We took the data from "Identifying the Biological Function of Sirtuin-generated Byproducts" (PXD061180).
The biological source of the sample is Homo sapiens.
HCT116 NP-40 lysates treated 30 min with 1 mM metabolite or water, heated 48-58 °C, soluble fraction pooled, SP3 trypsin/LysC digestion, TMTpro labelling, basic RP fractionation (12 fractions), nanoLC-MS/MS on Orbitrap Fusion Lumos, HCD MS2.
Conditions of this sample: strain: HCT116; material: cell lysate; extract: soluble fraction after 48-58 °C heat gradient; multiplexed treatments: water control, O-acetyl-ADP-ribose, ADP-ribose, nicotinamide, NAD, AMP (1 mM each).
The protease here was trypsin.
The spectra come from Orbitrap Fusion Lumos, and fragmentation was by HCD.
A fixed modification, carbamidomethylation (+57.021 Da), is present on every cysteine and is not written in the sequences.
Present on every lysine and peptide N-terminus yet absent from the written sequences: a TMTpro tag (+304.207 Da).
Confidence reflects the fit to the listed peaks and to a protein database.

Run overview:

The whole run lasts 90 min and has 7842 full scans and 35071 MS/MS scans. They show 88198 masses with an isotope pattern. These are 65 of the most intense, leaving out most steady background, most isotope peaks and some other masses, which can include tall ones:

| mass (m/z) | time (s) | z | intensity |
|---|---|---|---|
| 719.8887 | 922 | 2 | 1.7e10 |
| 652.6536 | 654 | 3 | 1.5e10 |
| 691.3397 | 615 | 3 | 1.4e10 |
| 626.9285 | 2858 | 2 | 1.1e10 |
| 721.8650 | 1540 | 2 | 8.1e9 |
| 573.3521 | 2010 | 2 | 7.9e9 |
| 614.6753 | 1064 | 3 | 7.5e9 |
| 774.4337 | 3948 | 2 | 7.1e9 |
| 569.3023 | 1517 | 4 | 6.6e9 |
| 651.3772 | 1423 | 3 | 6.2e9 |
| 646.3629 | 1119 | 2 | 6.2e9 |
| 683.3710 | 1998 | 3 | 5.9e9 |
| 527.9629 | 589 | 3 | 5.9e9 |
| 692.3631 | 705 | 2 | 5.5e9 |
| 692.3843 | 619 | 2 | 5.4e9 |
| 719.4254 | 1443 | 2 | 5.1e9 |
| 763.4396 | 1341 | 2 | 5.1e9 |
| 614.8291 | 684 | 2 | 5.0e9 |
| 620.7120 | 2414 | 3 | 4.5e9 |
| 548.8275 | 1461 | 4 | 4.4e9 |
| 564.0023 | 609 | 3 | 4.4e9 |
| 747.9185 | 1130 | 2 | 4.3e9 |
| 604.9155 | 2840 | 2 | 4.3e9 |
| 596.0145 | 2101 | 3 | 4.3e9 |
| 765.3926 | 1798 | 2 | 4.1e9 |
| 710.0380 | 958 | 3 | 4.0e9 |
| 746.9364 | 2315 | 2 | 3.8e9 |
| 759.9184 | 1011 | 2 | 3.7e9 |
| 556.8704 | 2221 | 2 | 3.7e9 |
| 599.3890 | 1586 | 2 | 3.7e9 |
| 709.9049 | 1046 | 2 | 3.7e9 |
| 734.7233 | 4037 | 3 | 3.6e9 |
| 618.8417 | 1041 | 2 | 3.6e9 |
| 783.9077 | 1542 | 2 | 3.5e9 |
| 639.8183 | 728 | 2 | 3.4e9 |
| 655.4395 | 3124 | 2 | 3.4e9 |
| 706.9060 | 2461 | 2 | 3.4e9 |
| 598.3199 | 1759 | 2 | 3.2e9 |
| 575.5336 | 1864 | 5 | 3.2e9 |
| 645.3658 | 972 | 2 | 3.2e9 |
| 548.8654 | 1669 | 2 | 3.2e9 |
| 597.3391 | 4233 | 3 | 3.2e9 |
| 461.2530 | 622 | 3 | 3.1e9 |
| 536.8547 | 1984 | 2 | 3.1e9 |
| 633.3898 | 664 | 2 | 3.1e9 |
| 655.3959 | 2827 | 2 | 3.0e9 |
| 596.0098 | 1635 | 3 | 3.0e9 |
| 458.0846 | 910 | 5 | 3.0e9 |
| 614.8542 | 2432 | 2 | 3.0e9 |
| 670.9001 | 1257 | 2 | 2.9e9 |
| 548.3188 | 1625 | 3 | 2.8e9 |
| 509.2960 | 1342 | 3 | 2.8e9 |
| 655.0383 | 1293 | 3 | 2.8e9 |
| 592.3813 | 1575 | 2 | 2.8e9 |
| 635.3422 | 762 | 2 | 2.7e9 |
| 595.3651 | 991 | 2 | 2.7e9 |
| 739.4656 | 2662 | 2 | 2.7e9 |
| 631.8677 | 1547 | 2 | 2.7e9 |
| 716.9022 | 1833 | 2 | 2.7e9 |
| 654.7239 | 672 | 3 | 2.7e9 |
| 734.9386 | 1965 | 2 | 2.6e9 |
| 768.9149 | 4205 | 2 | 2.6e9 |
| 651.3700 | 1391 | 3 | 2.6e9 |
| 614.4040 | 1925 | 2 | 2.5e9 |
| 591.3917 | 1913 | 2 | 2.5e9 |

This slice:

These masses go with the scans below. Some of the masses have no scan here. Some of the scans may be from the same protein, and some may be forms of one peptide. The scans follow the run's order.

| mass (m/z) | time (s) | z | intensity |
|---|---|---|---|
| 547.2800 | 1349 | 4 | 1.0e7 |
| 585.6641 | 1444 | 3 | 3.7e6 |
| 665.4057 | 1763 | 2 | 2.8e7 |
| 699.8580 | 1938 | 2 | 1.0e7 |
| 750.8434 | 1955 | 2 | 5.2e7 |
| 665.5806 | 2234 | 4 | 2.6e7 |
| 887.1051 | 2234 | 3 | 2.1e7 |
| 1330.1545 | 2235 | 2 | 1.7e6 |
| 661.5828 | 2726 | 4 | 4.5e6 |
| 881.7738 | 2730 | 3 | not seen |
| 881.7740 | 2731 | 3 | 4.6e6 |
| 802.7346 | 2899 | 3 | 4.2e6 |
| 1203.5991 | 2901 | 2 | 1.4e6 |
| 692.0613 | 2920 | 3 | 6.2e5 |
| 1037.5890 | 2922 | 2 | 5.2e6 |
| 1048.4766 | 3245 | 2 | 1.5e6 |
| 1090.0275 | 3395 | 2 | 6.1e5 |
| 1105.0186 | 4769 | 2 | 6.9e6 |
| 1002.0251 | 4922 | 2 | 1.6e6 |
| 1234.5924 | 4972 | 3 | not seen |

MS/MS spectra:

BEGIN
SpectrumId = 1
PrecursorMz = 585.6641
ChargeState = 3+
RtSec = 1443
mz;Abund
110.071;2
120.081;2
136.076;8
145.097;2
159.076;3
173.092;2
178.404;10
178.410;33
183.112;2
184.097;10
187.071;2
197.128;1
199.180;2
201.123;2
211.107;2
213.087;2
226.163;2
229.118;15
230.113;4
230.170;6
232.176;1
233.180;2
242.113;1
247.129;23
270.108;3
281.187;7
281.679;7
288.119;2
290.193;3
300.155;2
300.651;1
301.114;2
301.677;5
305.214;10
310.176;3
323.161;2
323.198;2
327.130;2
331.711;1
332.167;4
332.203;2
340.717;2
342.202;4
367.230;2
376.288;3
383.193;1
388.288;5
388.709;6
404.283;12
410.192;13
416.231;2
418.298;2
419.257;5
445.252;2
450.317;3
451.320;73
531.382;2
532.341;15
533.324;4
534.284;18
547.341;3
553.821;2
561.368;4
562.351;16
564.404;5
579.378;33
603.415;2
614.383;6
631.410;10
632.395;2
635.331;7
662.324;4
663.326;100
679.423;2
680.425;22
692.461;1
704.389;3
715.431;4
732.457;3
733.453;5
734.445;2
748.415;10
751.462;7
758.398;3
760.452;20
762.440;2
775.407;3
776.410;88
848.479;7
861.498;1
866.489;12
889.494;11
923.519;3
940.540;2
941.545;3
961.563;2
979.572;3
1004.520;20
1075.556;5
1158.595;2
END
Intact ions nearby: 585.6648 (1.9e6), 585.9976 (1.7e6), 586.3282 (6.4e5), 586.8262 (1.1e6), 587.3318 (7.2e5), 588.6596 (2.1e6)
Putative peptide: NDEIIDATQK, 0.99
Peak identities: internal AT-CO = 145.097 | internal DA-CO = 159.076 | internal AT = 173.092 | internal DA = 187.071 | internal ID-CO = 201.123 | y1++ = 226.163 | internal ID = 229.118 | internal TQ = 230.113 | internal DAT-H2O = 270.108 | y2-NH3++ = 281.679 | internal DAT = 288.119 | y2++ = 290.193 | internal IDA = 300.155 | tag ion = 305.214 | y3-H2O++ = 331.711 | y3-NH3++ = 332.203 | y3++ = 340.717 | internal IID = 342.202 | y4-H2O++ = 367.230 | b1+ = 419.257 | y1+ = 451.320 | b2+ = 534.284 | y2-H2O+ = 561.368 | y2-NH3+ = 562.351 | y2+ = 579.378 | a3+ = 635.331 | b3+ = 663.326 | y3+ = 680.425 | y4-H2O+ = 733.453 | a4+ = 748.415 | y4+ = 751.462 | b4-H2O+ = 758.398 | b4+ = 776.410 | y5-H2O+ = 848.479 | a5+ = 861.498 | y5+ = 866.489 | b5+ = 889.494 | y6-H2O+ = 961.563 | y6+ = 979.572 | b6+ = 1004.520 | b7+ = 1075.556 | b8-H2O+ = 1158.595

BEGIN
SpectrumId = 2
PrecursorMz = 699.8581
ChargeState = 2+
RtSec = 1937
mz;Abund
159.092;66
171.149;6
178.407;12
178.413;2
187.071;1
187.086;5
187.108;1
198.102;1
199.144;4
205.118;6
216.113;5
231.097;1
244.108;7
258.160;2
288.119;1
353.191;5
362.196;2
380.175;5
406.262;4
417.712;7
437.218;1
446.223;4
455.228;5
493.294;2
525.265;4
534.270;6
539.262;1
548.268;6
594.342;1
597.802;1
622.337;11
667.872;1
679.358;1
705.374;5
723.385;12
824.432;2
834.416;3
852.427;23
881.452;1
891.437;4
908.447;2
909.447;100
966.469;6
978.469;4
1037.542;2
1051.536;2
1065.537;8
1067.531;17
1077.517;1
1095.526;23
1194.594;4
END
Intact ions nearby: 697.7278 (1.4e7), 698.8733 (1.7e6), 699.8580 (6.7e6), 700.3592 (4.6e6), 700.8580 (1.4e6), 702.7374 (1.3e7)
Putative peptide: TSETEGWVVS, 0.99
Peak identities: W immonium = 159.092 | internal VV-CO = 171.149 | internal EG = 187.071 | y2-H2O+ = 187.108 | internal VV = 199.144 | y2+ = 205.118 | internal GW-CO = 216.113 | internal ET = 231.097 | internal GW = 244.108 | internal TEG = 288.119 | b1+ = 406.262 | b2+ = 493.294 | a3+ = 594.342 | b3+ = 622.337 | b4-H2O+ = 705.374 | b4+ = 723.385 | a5+ = 824.432 | b5-H2O+ = 834.416 | b5+ = 852.427 | a6+ = 881.452 | b6-H2O+ = 891.437 | b6+ = 909.447 | a7+ = 1067.531 | b7-H2O+ = 1077.517 | b7+ = 1095.526 | b8+ = 1194.594

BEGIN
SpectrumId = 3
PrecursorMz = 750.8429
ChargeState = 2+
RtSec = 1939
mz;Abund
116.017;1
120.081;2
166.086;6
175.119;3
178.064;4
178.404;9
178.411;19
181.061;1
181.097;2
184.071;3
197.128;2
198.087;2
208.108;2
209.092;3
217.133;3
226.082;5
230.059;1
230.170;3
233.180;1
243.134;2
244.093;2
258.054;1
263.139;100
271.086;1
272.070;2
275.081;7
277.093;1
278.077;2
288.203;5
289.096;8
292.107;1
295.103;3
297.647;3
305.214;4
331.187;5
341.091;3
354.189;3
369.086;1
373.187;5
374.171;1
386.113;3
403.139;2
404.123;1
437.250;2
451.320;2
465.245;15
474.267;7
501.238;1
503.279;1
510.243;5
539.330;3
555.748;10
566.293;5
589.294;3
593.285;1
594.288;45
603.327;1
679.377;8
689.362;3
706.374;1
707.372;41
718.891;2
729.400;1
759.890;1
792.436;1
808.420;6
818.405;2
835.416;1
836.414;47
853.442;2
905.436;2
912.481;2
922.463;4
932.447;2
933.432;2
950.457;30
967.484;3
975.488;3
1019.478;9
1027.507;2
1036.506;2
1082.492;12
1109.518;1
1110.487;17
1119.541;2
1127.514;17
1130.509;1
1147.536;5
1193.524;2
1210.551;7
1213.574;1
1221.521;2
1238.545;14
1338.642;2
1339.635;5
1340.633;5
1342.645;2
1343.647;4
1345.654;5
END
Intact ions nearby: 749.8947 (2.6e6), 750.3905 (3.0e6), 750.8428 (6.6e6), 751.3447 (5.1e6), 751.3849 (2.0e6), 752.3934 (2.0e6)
Putative peptide: CELENCQPF, 0.99
Peak identities: F immonium = 120.081 | y1+ = 166.086 | internal EN-H2O = 226.082 | internal EL = 243.134 | internal EN = 244.093 | y2+ = 263.139 | internal NC = 275.081 | internal CQ = 289.096 | tag ion = 305.214 | y3-H2O+ = 373.187 | y3-NH3+ = 374.171 | internal ENC-H2O = 386.113 | internal NCQ = 403.139 | internal ENC = 404.123 | a1+ = 437.250 | b1+ = 465.245 | a2+ = 566.293 | b2+ = 594.288 | a3+ = 679.377 | b3-H2O+ = 689.362 | b3+ = 707.372 | a4+ = 808.420 | b4-H2O+ = 818.405 | b4+ = 836.414 | a5+ = 922.463 | b5-H2O+ = 932.447 | b5-NH3+ = 933.432 | b5+ = 950.457 | a6+ = 1082.492 | b6+ = 1110.487 | a7+ = 1210.551 | b7-NH3+ = 1221.521 | b7+ = 1238.545

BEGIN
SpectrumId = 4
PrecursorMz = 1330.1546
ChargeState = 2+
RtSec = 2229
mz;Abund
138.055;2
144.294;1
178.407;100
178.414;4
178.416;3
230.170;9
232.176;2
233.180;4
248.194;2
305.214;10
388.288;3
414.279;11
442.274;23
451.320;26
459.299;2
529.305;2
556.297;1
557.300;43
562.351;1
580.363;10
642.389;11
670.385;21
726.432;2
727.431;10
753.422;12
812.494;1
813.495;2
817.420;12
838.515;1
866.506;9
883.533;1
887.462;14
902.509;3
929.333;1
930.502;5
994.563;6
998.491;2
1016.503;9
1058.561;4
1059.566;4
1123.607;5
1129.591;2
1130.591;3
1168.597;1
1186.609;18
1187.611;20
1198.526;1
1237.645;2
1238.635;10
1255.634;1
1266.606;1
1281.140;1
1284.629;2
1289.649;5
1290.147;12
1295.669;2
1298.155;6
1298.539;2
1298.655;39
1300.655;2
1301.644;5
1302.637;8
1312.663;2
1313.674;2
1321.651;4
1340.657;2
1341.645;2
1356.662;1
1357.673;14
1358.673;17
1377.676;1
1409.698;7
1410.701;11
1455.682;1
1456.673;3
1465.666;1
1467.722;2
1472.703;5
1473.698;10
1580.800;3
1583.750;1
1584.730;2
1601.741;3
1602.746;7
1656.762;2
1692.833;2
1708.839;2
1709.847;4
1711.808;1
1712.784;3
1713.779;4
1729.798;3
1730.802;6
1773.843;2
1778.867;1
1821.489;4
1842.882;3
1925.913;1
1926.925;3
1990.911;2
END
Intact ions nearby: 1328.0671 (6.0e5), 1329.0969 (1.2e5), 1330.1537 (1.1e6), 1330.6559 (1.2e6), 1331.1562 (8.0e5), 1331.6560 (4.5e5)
Putative peptide: HDIM[Oxidation]IQEN[Deamidated]GNGLECFEK, 0.99
Peak identities: tag ion = 305.214 | a1+ = 414.279 | b1+ = 442.274 | y1+ = 451.320 | a2+ = 529.305 | b2+ = 557.300 | y2-H2O+ = 562.351 | y2+ = 580.363 | a3+ = 642.389 | b3+ = 670.385 | y3+ = 727.431 | b4-CH4SO+ = 753.422 | b4+ = 817.420 | b5-CH4SO+ = 866.506 | y4+ = 887.462 | a5+ = 902.509 | b5+ = 930.502 | b6-CH4SO+ = 994.563 | y5-H2O+ = 998.491 | y5+ = 1016.503 | b6+ = 1058.561 | b6+ 13C = 1059.566 | b7-CH4SO+ = 1123.607 | y6+ = 1129.591 | y6+ 13C = 1130.591 | y7-H2O+ = 1168.597 | y7+ = 1186.609 | b7+ = 1187.611 | b8-CH4SO+ = 1238.635 | b8-H2O+ = 1284.629 | precursor-CH4SO++ = 1298.155 | y8+ = 1300.655 | b8+ = 1302.637 | precursor-NH3++ = 1321.651 | y9-NH3+ = 1340.657 | b9-H2O+ = 1341.645 | y9+ = 1357.673 | y9+ 13C = 1358.673 | b10-CH4SO+ = 1409.698 | b10-CH4SO+ 13C = 1410.701 | b10-H2O+ = 1455.682 | b10-NH3+ = 1456.673 | y10+ = 1472.703 | b10+ = 1473.698 | y11-NH3+ = 1584.730 | y11+ = 1601.741 | b13-CH4SO+ = 1708.839 | y12-NH3+ = 1712.784 | y12-NH3+ 13C = 1713.779 | y12+ = 1729.798 | y12+ 13C = 1730.802 | y13+ = 1842.882 | y14-CH4SO+ = 1925.913 | y14-CH4SO+ 13C = 1926.925

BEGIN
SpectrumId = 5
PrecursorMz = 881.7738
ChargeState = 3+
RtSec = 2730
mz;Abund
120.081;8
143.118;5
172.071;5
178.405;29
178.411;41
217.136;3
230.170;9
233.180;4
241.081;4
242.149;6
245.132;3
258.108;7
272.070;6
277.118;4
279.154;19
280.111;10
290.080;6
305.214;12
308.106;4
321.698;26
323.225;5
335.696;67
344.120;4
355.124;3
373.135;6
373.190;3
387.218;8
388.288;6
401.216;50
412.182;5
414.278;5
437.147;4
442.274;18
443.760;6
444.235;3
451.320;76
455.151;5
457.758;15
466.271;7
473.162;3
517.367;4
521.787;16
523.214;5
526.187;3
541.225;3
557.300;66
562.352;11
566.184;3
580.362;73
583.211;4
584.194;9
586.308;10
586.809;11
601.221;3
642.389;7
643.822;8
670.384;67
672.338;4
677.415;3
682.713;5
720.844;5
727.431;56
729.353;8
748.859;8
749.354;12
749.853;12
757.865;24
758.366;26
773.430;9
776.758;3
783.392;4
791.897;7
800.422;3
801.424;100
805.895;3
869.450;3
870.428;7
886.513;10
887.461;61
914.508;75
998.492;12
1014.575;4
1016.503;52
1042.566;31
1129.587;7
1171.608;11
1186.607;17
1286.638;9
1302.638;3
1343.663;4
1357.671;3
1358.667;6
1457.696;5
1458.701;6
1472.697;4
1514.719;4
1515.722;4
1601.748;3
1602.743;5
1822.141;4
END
Relative to scan 4, this peptide measures about 16.00 Da lighter. The peaks in common include scan 4's y3+, y4+, y5+, y6+, y7+, y9+, y10+ and y11+. Moved by the same mass: scan 4's b4+ to 801.424, b5+ to 914.508, b6+ to 1042.566, b7+ to 1171.608, b8+ to 1286.638.
Putative peptide: HDIMIQEN[Deamidated]GNGLECFEK, 0.99
Peak identities: F immonium = 120.081 | internal GN = 172.071 | internal IM-CO = 217.136 | internal IQ = 242.149 | internal IM = 245.132 | internal QE = 258.108 | internal EC-H2O = 272.070 | internal FE = 277.118 | b2++ = 279.154 | internal CF-CO = 280.111 | internal EC = 290.080 | tag ion = 305.214 | internal CF = 308.106 | b3++ = 335.696 | internal N[Deamidated]GNG = 344.120 | internal QEN[Deamidated]-H2O = 355.124 | internal QEN[Deamidated] = 373.135 | internal MIQ = 373.190 | b4++ = 401.216 | a1+ = 414.278 | internal ECF = 437.147 | b1+ = 442.274 | y4++ = 444.235 | y1+ = 451.320 | b5++ = 457.758 | b6++ = 521.787 | b2+ = 557.300 | y2-H2O+ = 562.352 | y2+ = 580.362 | b7++ = 586.308 | b7++ 13C = 586.809 | a3+ = 642.389 | b8++ = 643.822 | b3+ = 670.384 | b9++ = 672.338 | b10-NH3++ = 720.844 | y3+ = 727.431 | b10++ = 729.353 | b11-H2O++ = 748.859 | b11-NH3++ = 749.354 | b11-NH3++ 13C = 749.853 | b11++ = 757.865 | b11++ 13C = 758.366 | a4+ = 773.430 | b4+ = 801.424 | b12-NH3++ = 805.895 | y4-H2O+ = 869.450 | y4-NH3+ = 870.428 | a5+ = 886.513 | y4+ = 887.461 | b5+ = 914.508 | y5-H2O+ = 998.492 | a6+ = 1014.575 | y5+ = 1016.503 | b6+ = 1042.566 | y6+ = 1129.587 | b7+ = 1171.608 | y7+ = 1186.607 | b8+ = 1286.638 | b9+ = 1343.663 | y9+ = 1357.671 | b10+ = 1457.696 | b10+ 13C = 1458.701 | y10+ = 1472.697 | b11+ = 1514.719 | b11+ 13C = 1515.722 | y11+ = 1601.748 | y11+ 13C = 1602.743

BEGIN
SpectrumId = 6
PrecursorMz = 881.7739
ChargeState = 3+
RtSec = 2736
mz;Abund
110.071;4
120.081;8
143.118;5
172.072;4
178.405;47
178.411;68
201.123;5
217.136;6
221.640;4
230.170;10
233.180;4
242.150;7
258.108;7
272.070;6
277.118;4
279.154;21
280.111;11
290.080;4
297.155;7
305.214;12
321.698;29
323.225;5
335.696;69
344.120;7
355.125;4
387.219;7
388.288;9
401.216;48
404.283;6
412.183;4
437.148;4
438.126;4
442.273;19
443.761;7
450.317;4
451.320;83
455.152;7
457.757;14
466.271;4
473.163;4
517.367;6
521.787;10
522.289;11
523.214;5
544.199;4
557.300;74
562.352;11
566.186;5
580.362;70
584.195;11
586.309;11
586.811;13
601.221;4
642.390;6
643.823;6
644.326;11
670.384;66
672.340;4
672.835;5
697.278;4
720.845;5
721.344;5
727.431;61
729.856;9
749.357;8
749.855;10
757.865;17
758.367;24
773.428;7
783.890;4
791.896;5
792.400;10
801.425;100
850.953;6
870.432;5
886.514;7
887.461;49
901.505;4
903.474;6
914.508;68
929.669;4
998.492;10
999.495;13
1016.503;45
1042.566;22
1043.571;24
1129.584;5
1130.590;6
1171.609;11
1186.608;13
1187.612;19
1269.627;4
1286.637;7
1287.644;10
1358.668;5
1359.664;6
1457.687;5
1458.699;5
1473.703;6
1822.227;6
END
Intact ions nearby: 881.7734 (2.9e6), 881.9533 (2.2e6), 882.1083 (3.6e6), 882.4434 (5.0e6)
Same precursor as scan 5 and at about the same time. Recurring here: that scan's b11++, y1+, y2+, y3+, y4+, y5+, y6+ and y7+.
Putative peptide: HDIMIQEN[Deamidated]GNGLECFEK, 0.99
Peak identities: H immonium = 110.071 | F immonium = 120.081 | internal GN = 172.072 | b1++ = 221.640 | internal IQ = 242.150 | internal QE = 258.108 | internal EC-H2O = 272.070 | internal FE = 277.118 | b2++ = 279.154 | internal EC = 290.080 | tag ion = 305.214 | b3++ = 335.696 | internal N[Deamidated]GNG = 344.120 | b4++ = 401.216 | internal ECF = 437.148 | b1+ = 442.273 | y1+ = 451.320 | b5++ = 457.757 | b6++ = 521.787 | b6++ 13C = 522.289 | b2+ = 557.300 | y2-H2O+ = 562.352 | y2+ = 580.362 | b7++ = 586.309 | b7++ 13C = 586.811 | a3+ = 642.390 | b8++ = 643.823 | b3+ = 670.384 | b10-NH3++ = 720.845 | b10-NH3++ 13C = 721.344 | y3+ = 727.431 | b11-NH3++ = 749.357 | b11-NH3++ 13C = 749.855 | b11++ = 757.865 | b11++ 13C = 758.367 | a4+ = 773.428 | b4+ = 801.425 | y4-NH3+ = 870.432 | a5+ = 886.514 | y4+ = 887.461 | b5+ = 914.508 | y5-H2O+ = 998.492 | y5-H2O+ 13C = 999.495 | y5+ = 1016.503 | b6+ = 1042.566 | b6+ 13C = 1043.571 | y6+ = 1129.584 | y6+ 13C = 1130.590 | b7+ = 1171.609 | y7+ = 1186.608 | b8+ = 1286.637 | b8+ 13C = 1287.644

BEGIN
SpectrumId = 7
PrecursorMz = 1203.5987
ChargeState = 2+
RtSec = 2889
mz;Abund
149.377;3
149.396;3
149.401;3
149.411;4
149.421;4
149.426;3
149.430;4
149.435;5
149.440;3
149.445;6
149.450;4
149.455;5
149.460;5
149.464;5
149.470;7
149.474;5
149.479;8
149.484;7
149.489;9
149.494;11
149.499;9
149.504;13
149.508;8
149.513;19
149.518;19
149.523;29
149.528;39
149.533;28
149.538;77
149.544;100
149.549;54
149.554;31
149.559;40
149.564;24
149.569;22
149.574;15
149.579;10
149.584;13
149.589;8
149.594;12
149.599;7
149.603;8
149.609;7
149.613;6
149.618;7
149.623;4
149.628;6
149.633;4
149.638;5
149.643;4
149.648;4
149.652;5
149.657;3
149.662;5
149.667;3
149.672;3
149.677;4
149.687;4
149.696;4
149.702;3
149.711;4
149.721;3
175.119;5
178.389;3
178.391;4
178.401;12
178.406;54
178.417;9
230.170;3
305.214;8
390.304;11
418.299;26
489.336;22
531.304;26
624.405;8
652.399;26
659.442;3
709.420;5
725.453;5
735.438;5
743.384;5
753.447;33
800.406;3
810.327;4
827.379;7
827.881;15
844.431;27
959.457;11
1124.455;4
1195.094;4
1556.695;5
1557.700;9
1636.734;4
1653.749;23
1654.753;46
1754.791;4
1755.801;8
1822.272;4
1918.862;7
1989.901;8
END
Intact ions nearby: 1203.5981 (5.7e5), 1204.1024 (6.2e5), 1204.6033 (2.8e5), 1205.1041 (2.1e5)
Putative peptide: LAYTPPQEQDDTPDWVAR, 0.99
Peak identities: y1+ = 175.119 | tag ion = 305.214 | a1+ = 390.304 | b1+ = 418.299 | b2+ = 489.336 | y4+ = 531.304 | a3+ = 624.405 | b3+ = 652.399 | a4+ = 725.453 | b4-H2O+ = 735.438 | y6+ = 743.384 | b4+ = 753.447 | y14++ = 827.379 | y7+ = 844.431 | y8+ = 959.457 | precursor-NH3++ = 1195.094 | y13+ = 1556.695 | y13+ 13C = 1557.700 | y14-NH3+ = 1636.734 | y14+ = 1653.749 | y14+ 13C = 1654.753 | y15+ = 1754.791

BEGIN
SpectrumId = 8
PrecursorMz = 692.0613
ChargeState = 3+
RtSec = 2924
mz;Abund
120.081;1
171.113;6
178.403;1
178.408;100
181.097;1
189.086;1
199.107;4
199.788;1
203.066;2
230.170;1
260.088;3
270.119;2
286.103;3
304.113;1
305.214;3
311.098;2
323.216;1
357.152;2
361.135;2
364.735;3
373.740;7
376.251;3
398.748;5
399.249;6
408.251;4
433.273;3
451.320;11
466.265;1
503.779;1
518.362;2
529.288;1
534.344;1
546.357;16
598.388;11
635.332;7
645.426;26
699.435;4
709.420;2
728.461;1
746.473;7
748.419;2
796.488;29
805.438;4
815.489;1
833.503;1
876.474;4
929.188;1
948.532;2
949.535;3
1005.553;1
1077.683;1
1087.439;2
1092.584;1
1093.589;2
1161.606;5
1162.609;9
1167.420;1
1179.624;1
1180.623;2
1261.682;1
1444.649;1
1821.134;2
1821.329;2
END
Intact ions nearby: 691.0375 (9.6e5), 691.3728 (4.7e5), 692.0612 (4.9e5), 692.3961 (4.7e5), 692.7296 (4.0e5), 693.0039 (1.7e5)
Putative peptide: AGIVTSDGSSVPTFK, 0.99
Peak identities: F immonium = 120.081 | internal SDG = 260.088 | internal TSD-H2O = 286.103 | internal TSD = 304.113 | tag ion = 305.214 | internal TSDG = 361.135 | b1+ = 376.251 | y4++ = 398.748 | y4++ 13C = 399.249 | b2+ = 433.273 | y1+ = 451.320 | a3+ = 518.362 | b3+ = 546.357 | y2+ = 598.388 | b4+ = 645.426 | y3+ = 699.435 | b5-H2O+ = 728.461 | b5+ = 746.473 | y4+ = 796.488 | b6-H2O+ = 815.489 | b6+ = 833.503 | b7+ = 948.532 | b8+ = 1005.553 | b9+ = 1092.584 | b9+ 13C = 1093.589 | b10-H2O+ = 1161.606 | b10+ = 1179.624

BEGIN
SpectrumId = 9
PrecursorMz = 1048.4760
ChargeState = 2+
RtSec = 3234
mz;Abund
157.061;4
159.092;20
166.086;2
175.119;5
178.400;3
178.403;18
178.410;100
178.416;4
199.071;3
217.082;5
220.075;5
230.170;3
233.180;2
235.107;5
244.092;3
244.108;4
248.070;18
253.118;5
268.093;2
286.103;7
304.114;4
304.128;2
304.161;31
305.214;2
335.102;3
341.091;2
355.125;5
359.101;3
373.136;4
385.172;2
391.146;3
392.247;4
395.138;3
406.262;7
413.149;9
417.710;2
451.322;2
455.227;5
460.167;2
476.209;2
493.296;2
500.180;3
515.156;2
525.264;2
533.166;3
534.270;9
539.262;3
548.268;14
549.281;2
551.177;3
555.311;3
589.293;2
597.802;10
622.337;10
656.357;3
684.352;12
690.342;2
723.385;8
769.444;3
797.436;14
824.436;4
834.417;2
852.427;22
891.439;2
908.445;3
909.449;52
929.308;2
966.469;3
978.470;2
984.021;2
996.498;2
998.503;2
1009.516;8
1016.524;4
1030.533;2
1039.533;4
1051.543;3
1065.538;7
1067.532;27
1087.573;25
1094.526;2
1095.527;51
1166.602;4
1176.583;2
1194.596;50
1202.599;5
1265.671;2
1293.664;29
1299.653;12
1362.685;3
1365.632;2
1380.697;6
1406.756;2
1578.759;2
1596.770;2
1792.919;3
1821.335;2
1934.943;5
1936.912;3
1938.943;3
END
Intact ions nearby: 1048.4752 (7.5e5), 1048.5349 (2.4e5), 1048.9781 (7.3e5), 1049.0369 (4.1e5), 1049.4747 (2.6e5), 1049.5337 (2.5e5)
Compared with scan 2, the neutral mass is about 697.24 Da heavier. Shared peaks include scan 2's b1+, b2+, b3+, b4+, b5+, b6+, b7+ and b8+.
Putative peptide: TSETEGWVVSSESCSF, 0.99
Peak identities: W immonium = 159.092 | y1+ = 166.086 | y2-H2O+ = 235.107 | y2+ = 253.118 | internal SSE-H2O = 286.103 | internal SSE = 304.114 | tag ion = 305.214 | internal SCS = 335.102 | internal SSES = 391.146 | y3-H2O+ = 395.138 | b1+ = 406.262 | y3+ = 413.149 | b2+ = 493.296 | y4+ = 500.180 | b3+ = 622.337 | b4+ = 723.385 | a5+ = 824.436 | b5-H2O+ = 834.417 | b5+ = 852.427 | b6-H2O+ = 891.439 | b6+ = 909.449 | a7+ = 1067.532 | b7+ = 1095.527 | a8+ = 1166.602 | b8-H2O+ = 1176.583 | b8+ = 1194.596 | a9+ = 1265.671 | b9+ = 1293.664 | b10-H2O+ = 1362.685 | b10+ = 1380.697 | b12-H2O+ = 1578.759 | b12+ = 1596.770

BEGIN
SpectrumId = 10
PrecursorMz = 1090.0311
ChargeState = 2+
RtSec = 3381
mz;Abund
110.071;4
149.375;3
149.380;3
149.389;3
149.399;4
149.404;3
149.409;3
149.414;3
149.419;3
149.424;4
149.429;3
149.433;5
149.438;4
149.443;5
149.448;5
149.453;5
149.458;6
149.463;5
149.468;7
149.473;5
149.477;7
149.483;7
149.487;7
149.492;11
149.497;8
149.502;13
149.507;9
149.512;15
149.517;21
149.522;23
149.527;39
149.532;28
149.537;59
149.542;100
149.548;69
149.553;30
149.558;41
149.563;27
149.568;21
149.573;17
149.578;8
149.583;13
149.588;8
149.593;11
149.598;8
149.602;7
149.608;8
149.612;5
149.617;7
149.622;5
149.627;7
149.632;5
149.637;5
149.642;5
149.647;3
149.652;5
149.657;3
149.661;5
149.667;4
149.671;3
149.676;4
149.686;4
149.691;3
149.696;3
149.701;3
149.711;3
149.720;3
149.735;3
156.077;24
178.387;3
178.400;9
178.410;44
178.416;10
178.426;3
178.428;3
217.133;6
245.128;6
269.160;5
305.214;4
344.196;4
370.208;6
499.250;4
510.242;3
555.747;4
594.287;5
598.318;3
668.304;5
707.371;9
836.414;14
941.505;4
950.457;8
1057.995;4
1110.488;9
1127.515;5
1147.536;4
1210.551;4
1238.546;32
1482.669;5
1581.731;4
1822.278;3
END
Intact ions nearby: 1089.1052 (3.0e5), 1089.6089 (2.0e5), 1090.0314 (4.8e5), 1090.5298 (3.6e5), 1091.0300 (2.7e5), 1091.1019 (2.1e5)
Compared with scan 3, this peptide measures about 678.38 Da heavier. Shared peaks include that scan's b2+, b3+, b4+, b5+, b6+ and b7+. Shifted by that mass: that scan's y2+ to 941.505 (y8+ here).
Putative peptide: CELENCQPFVVETLH, 0.90
Peak identities: H immonium = 110.071 | y1+ = 156.077 | y2+ = 269.160 | tag ion = 305.214 | y3+ = 370.208 | y4+ = 499.250 | b2+ = 594.287 | y5+ = 598.318 | b3+ = 707.371 | b4+ = 836.414 | y8+ = 941.505 | b5+ = 950.457 | b6+ = 1110.488 | a7+ = 1210.551 | b7+ = 1238.546 | b9+ = 1482.669 | b10+ = 1581.731

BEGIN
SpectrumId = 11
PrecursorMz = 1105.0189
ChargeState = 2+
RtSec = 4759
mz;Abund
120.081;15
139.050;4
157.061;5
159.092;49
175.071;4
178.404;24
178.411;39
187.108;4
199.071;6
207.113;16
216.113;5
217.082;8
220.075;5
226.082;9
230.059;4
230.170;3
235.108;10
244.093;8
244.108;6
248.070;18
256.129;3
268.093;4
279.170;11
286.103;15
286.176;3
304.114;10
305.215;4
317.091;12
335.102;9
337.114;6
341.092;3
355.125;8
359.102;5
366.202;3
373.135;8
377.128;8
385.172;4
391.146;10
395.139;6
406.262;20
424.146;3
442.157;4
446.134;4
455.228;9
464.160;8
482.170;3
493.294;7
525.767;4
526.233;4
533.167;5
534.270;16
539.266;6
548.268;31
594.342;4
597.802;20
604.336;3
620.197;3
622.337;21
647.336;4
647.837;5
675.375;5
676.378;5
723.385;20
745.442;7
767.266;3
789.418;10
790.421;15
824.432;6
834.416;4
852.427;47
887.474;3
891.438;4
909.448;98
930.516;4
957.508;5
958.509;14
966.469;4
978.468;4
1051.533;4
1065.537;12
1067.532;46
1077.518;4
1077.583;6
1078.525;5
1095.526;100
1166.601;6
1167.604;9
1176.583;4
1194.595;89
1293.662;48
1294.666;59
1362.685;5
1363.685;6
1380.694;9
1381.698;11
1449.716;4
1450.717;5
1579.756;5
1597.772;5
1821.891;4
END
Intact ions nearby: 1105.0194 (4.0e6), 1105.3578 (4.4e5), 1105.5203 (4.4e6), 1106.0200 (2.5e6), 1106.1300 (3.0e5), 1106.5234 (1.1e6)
Compared with scan 9, the neutral mass is about 113.09 Da heavier. Shared peaks include scan 9's b3+, b4+, b5+, b6+, b7+, b8+, b9+ and b10+. Moved by the same mass: that scan's y1+ to 279.170 (y2+ here), y2+ to 366.202 (y3+ here), y3+ to 526.233 (y4+ here).
Putative peptide: TSETEGWVVSSESCSFL, 0.99
Peak identities: F immonium = 120.081 | internal SS-H2O = 157.061 | W immonium = 159.092 | internal SS = 175.071 | internal VS = 187.108 | internal SE-H2O = 199.071 | internal SF-CO = 207.113 | internal GW-CO = 216.113 | internal SE = 217.082 | internal SC-CO = 220.075 | internal SC-H2O = 230.059 | internal SF = 235.108 | internal GW = 244.108 | internal SC = 248.070 | y2+ = 279.170 | internal SSE-H2O = 286.103 | internal VVS = 286.176 | internal SSE = 304.114 | tag ion = 305.215 | internal SCS-H2O = 317.091 | internal SCS = 335.102 | y3+ = 366.202 | internal CSF-H2O = 377.128 | internal SSES = 391.146 | internal CSF = 395.139 | b1+ = 406.262 | internal SCSF = 482.170 | b2+ = 493.294 | y4+ = 526.233 | a3+ = 594.342 | b3+ = 622.337 | b4+ = 723.385 | a5+ = 824.432 | b5-H2O+ = 834.416 | b5+ = 852.427 | b6-H2O+ = 891.438 | b6+ = 909.448 | a7+ = 1067.532 | b7-H2O+ = 1077.518 | b7-H2O+ 13C = 1078.525 | b7+ = 1095.526 | a8+ = 1166.601 | a8+ 13C = 1167.604 | b8-H2O+ = 1176.583 | b8+ = 1194.595 | b9+ = 1293.662 | b9+ 13C = 1294.666 | b10-H2O+ = 1362.685 | b10-H2O+ 13C = 1363.685 | b10+ = 1380.694 | b10+ 13C = 1381.698 | b11-H2O+ = 1449.716 | b11-H2O+ 13C = 1450.717

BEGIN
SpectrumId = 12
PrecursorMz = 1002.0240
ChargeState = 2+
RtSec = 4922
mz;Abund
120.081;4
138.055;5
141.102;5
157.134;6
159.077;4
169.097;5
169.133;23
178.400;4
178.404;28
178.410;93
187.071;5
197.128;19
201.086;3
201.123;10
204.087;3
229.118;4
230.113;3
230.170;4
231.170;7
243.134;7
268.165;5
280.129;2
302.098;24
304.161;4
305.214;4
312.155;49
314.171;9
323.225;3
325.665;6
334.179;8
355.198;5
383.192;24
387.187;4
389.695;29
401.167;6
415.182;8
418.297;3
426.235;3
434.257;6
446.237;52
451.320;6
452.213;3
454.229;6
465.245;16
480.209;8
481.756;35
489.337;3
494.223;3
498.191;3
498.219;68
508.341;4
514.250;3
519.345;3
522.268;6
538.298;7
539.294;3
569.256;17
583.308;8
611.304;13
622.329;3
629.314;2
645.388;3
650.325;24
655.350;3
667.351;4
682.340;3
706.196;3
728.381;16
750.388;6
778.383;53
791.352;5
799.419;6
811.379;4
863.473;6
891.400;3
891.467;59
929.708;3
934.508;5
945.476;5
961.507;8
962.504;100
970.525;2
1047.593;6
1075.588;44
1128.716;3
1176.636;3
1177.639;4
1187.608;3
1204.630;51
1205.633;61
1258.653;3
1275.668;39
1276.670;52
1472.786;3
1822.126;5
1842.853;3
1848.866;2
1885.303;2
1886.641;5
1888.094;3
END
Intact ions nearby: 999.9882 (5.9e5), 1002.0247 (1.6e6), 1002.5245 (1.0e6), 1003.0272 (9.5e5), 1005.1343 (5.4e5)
Putative peptide: CGQQLAIEAPVDADLV, 0.99
Peak identities: y2+ = 231.170 | internal APV = 268.165 | internal DAD = 302.098 | tag ion = 305.214 | internal PVD = 312.155 | internal AIE = 314.171 | internal APVD = 383.192 | internal VDAD = 401.167 | internal DADL = 415.182 | b1+ = 465.245 | internal PVDAD = 498.219 | y5-H2O+ = 514.250 | b2+ = 522.268 | internal PVDADL = 611.304 | a3+ = 622.329 | b3+ = 650.325 | y7+ = 728.381 | a4+ = 750.388 | b4+ = 778.383 | y8+ = 799.419 | a5+ = 863.473 | b5+ = 891.467 | a6+ = 934.508 | b6-NH3+ = 945.476 | b6+ = 962.504 | a7+ = 1047.593 | b7+ = 1075.588 | a8+ = 1176.636 | a8+ 13C = 1177.639 | b8-NH3+ = 1187.608 | b8+ = 1204.630 | b8+ 13C = 1205.633 | b9+ = 1275.668 | b9+ 13C = 1276.670

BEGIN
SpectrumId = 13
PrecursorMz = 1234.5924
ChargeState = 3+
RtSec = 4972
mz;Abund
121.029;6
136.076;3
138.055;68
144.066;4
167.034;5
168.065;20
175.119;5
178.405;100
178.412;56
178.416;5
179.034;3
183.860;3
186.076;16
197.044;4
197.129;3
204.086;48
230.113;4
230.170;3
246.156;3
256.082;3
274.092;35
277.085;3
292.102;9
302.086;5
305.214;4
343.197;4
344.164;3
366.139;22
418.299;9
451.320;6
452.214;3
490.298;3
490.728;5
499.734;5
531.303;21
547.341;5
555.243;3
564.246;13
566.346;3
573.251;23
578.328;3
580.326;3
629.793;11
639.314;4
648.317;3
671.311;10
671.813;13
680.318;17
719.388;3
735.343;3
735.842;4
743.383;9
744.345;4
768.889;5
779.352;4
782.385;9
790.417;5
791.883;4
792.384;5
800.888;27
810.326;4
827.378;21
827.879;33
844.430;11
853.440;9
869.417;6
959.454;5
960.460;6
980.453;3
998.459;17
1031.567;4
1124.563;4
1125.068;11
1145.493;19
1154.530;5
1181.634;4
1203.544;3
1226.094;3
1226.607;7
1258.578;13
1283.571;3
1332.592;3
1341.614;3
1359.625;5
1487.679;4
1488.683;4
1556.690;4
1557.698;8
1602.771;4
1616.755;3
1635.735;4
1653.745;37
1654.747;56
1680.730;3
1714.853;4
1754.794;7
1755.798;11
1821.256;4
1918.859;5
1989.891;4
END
Relative to scan 7, the neutral mass is about 1295.57 Da heavier. The peaks in common include scan 7's y4+, y6+, y7+, y8+, y13+, y14+, y14++ and y15+.
Putative peptide: STSSDSEM[Oxidation]ITQLLAYTPPQEQDDTPDWVAR, 0.99
Peak identities: Y immonium = 136.076 | y1+ = 175.119 | y2+ = 246.156 | tag ion = 305.214 | internal ITQ = 343.197 | internal PPQE = 452.214 | y4+ = 531.303 | b3+ = 580.326 | y6+ = 743.383 | b5+ = 782.385 | y14++ = 827.378 | y14++ 13C = 827.879 | y7+ = 844.430 | b6+ = 869.417 | y8+ = 959.454 | y8+ 13C = 960.460 | b7-H2O+ = 980.453 | b7+ = 998.459 | b8+ = 1145.493 | b9+ = 1258.578 | b10-H2O+ = 1341.614 | b10+ = 1359.625 | b11+ = 1487.679 | b11+ 13C = 1488.683 | y13+ = 1556.690 | y14-H2O+ = 1635.735 | y14+ = 1653.745 | y14+ 13C = 1654.747 | y15+ = 1754.794 | y15+ 13C = 1755.798

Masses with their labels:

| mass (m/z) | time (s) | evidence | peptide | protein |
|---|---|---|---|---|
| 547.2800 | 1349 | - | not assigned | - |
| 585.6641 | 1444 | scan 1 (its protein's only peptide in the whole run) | NDEIIDATQK | SETD2 (rests on one peptide) |
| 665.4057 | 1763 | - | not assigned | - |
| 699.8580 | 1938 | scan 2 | TSETEGWVVS | PPAT |
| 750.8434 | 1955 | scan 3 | CELENCQPF | PPAT |
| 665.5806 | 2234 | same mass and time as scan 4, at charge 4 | HDIM[Oxidation]IQEN[Deamidated]GNGLECFEK | PPAT |
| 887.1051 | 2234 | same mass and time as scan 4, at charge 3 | HDIM[Oxidation]IQEN[Deamidated]GNGLECFEK | PPAT |
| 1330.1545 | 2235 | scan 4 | HDIM[Oxidation]IQEN[Deamidated]GNGLECFEK | PPAT |
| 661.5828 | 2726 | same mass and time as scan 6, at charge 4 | HDIMIQEN[Deamidated]GNGLECFEK | PPAT |
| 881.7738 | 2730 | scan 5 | HDIMIQEN[Deamidated]GNGLECFEK | PPAT |
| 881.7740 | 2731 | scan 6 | HDIMIQEN[Deamidated]GNGLECFEK | PPAT |
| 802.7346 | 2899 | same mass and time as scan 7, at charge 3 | LAYTPPQEQDDTPDWVAR | PPAT |
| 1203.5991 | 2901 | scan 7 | LAYTPPQEQDDTPDWVAR | PPAT |
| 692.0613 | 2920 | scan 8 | AGIVTSDGSSVPTFK | PPAT |
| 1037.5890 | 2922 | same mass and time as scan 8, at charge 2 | AGIVTSDGSSVPTFK | PPAT |
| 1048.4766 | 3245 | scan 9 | TSETEGWVVSSESCSF | PPAT |
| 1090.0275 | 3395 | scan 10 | CELENCQPFVVETLH | PPAT |
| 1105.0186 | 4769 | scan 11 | TSETEGWVVSSESCSFL | PPAT |
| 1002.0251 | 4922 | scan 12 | CGQQLAIEAPVDADLV | PPAT |
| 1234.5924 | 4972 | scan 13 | STSSDSEM[Oxidation]ITQLLAYTPPQEQDDTPDWVAR | PPAT |

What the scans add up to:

- Scans 2, 3, 4, 5, 6, 7, 8, 9, 10, 11, 12 and 13: 10 peptides of Amidophosphoribosyltransferase (PPAT, Q06203). These scans cover residues 48-62, 100-114, 143-172, 224-240, 306-321 and 483-499 of its 517 residues.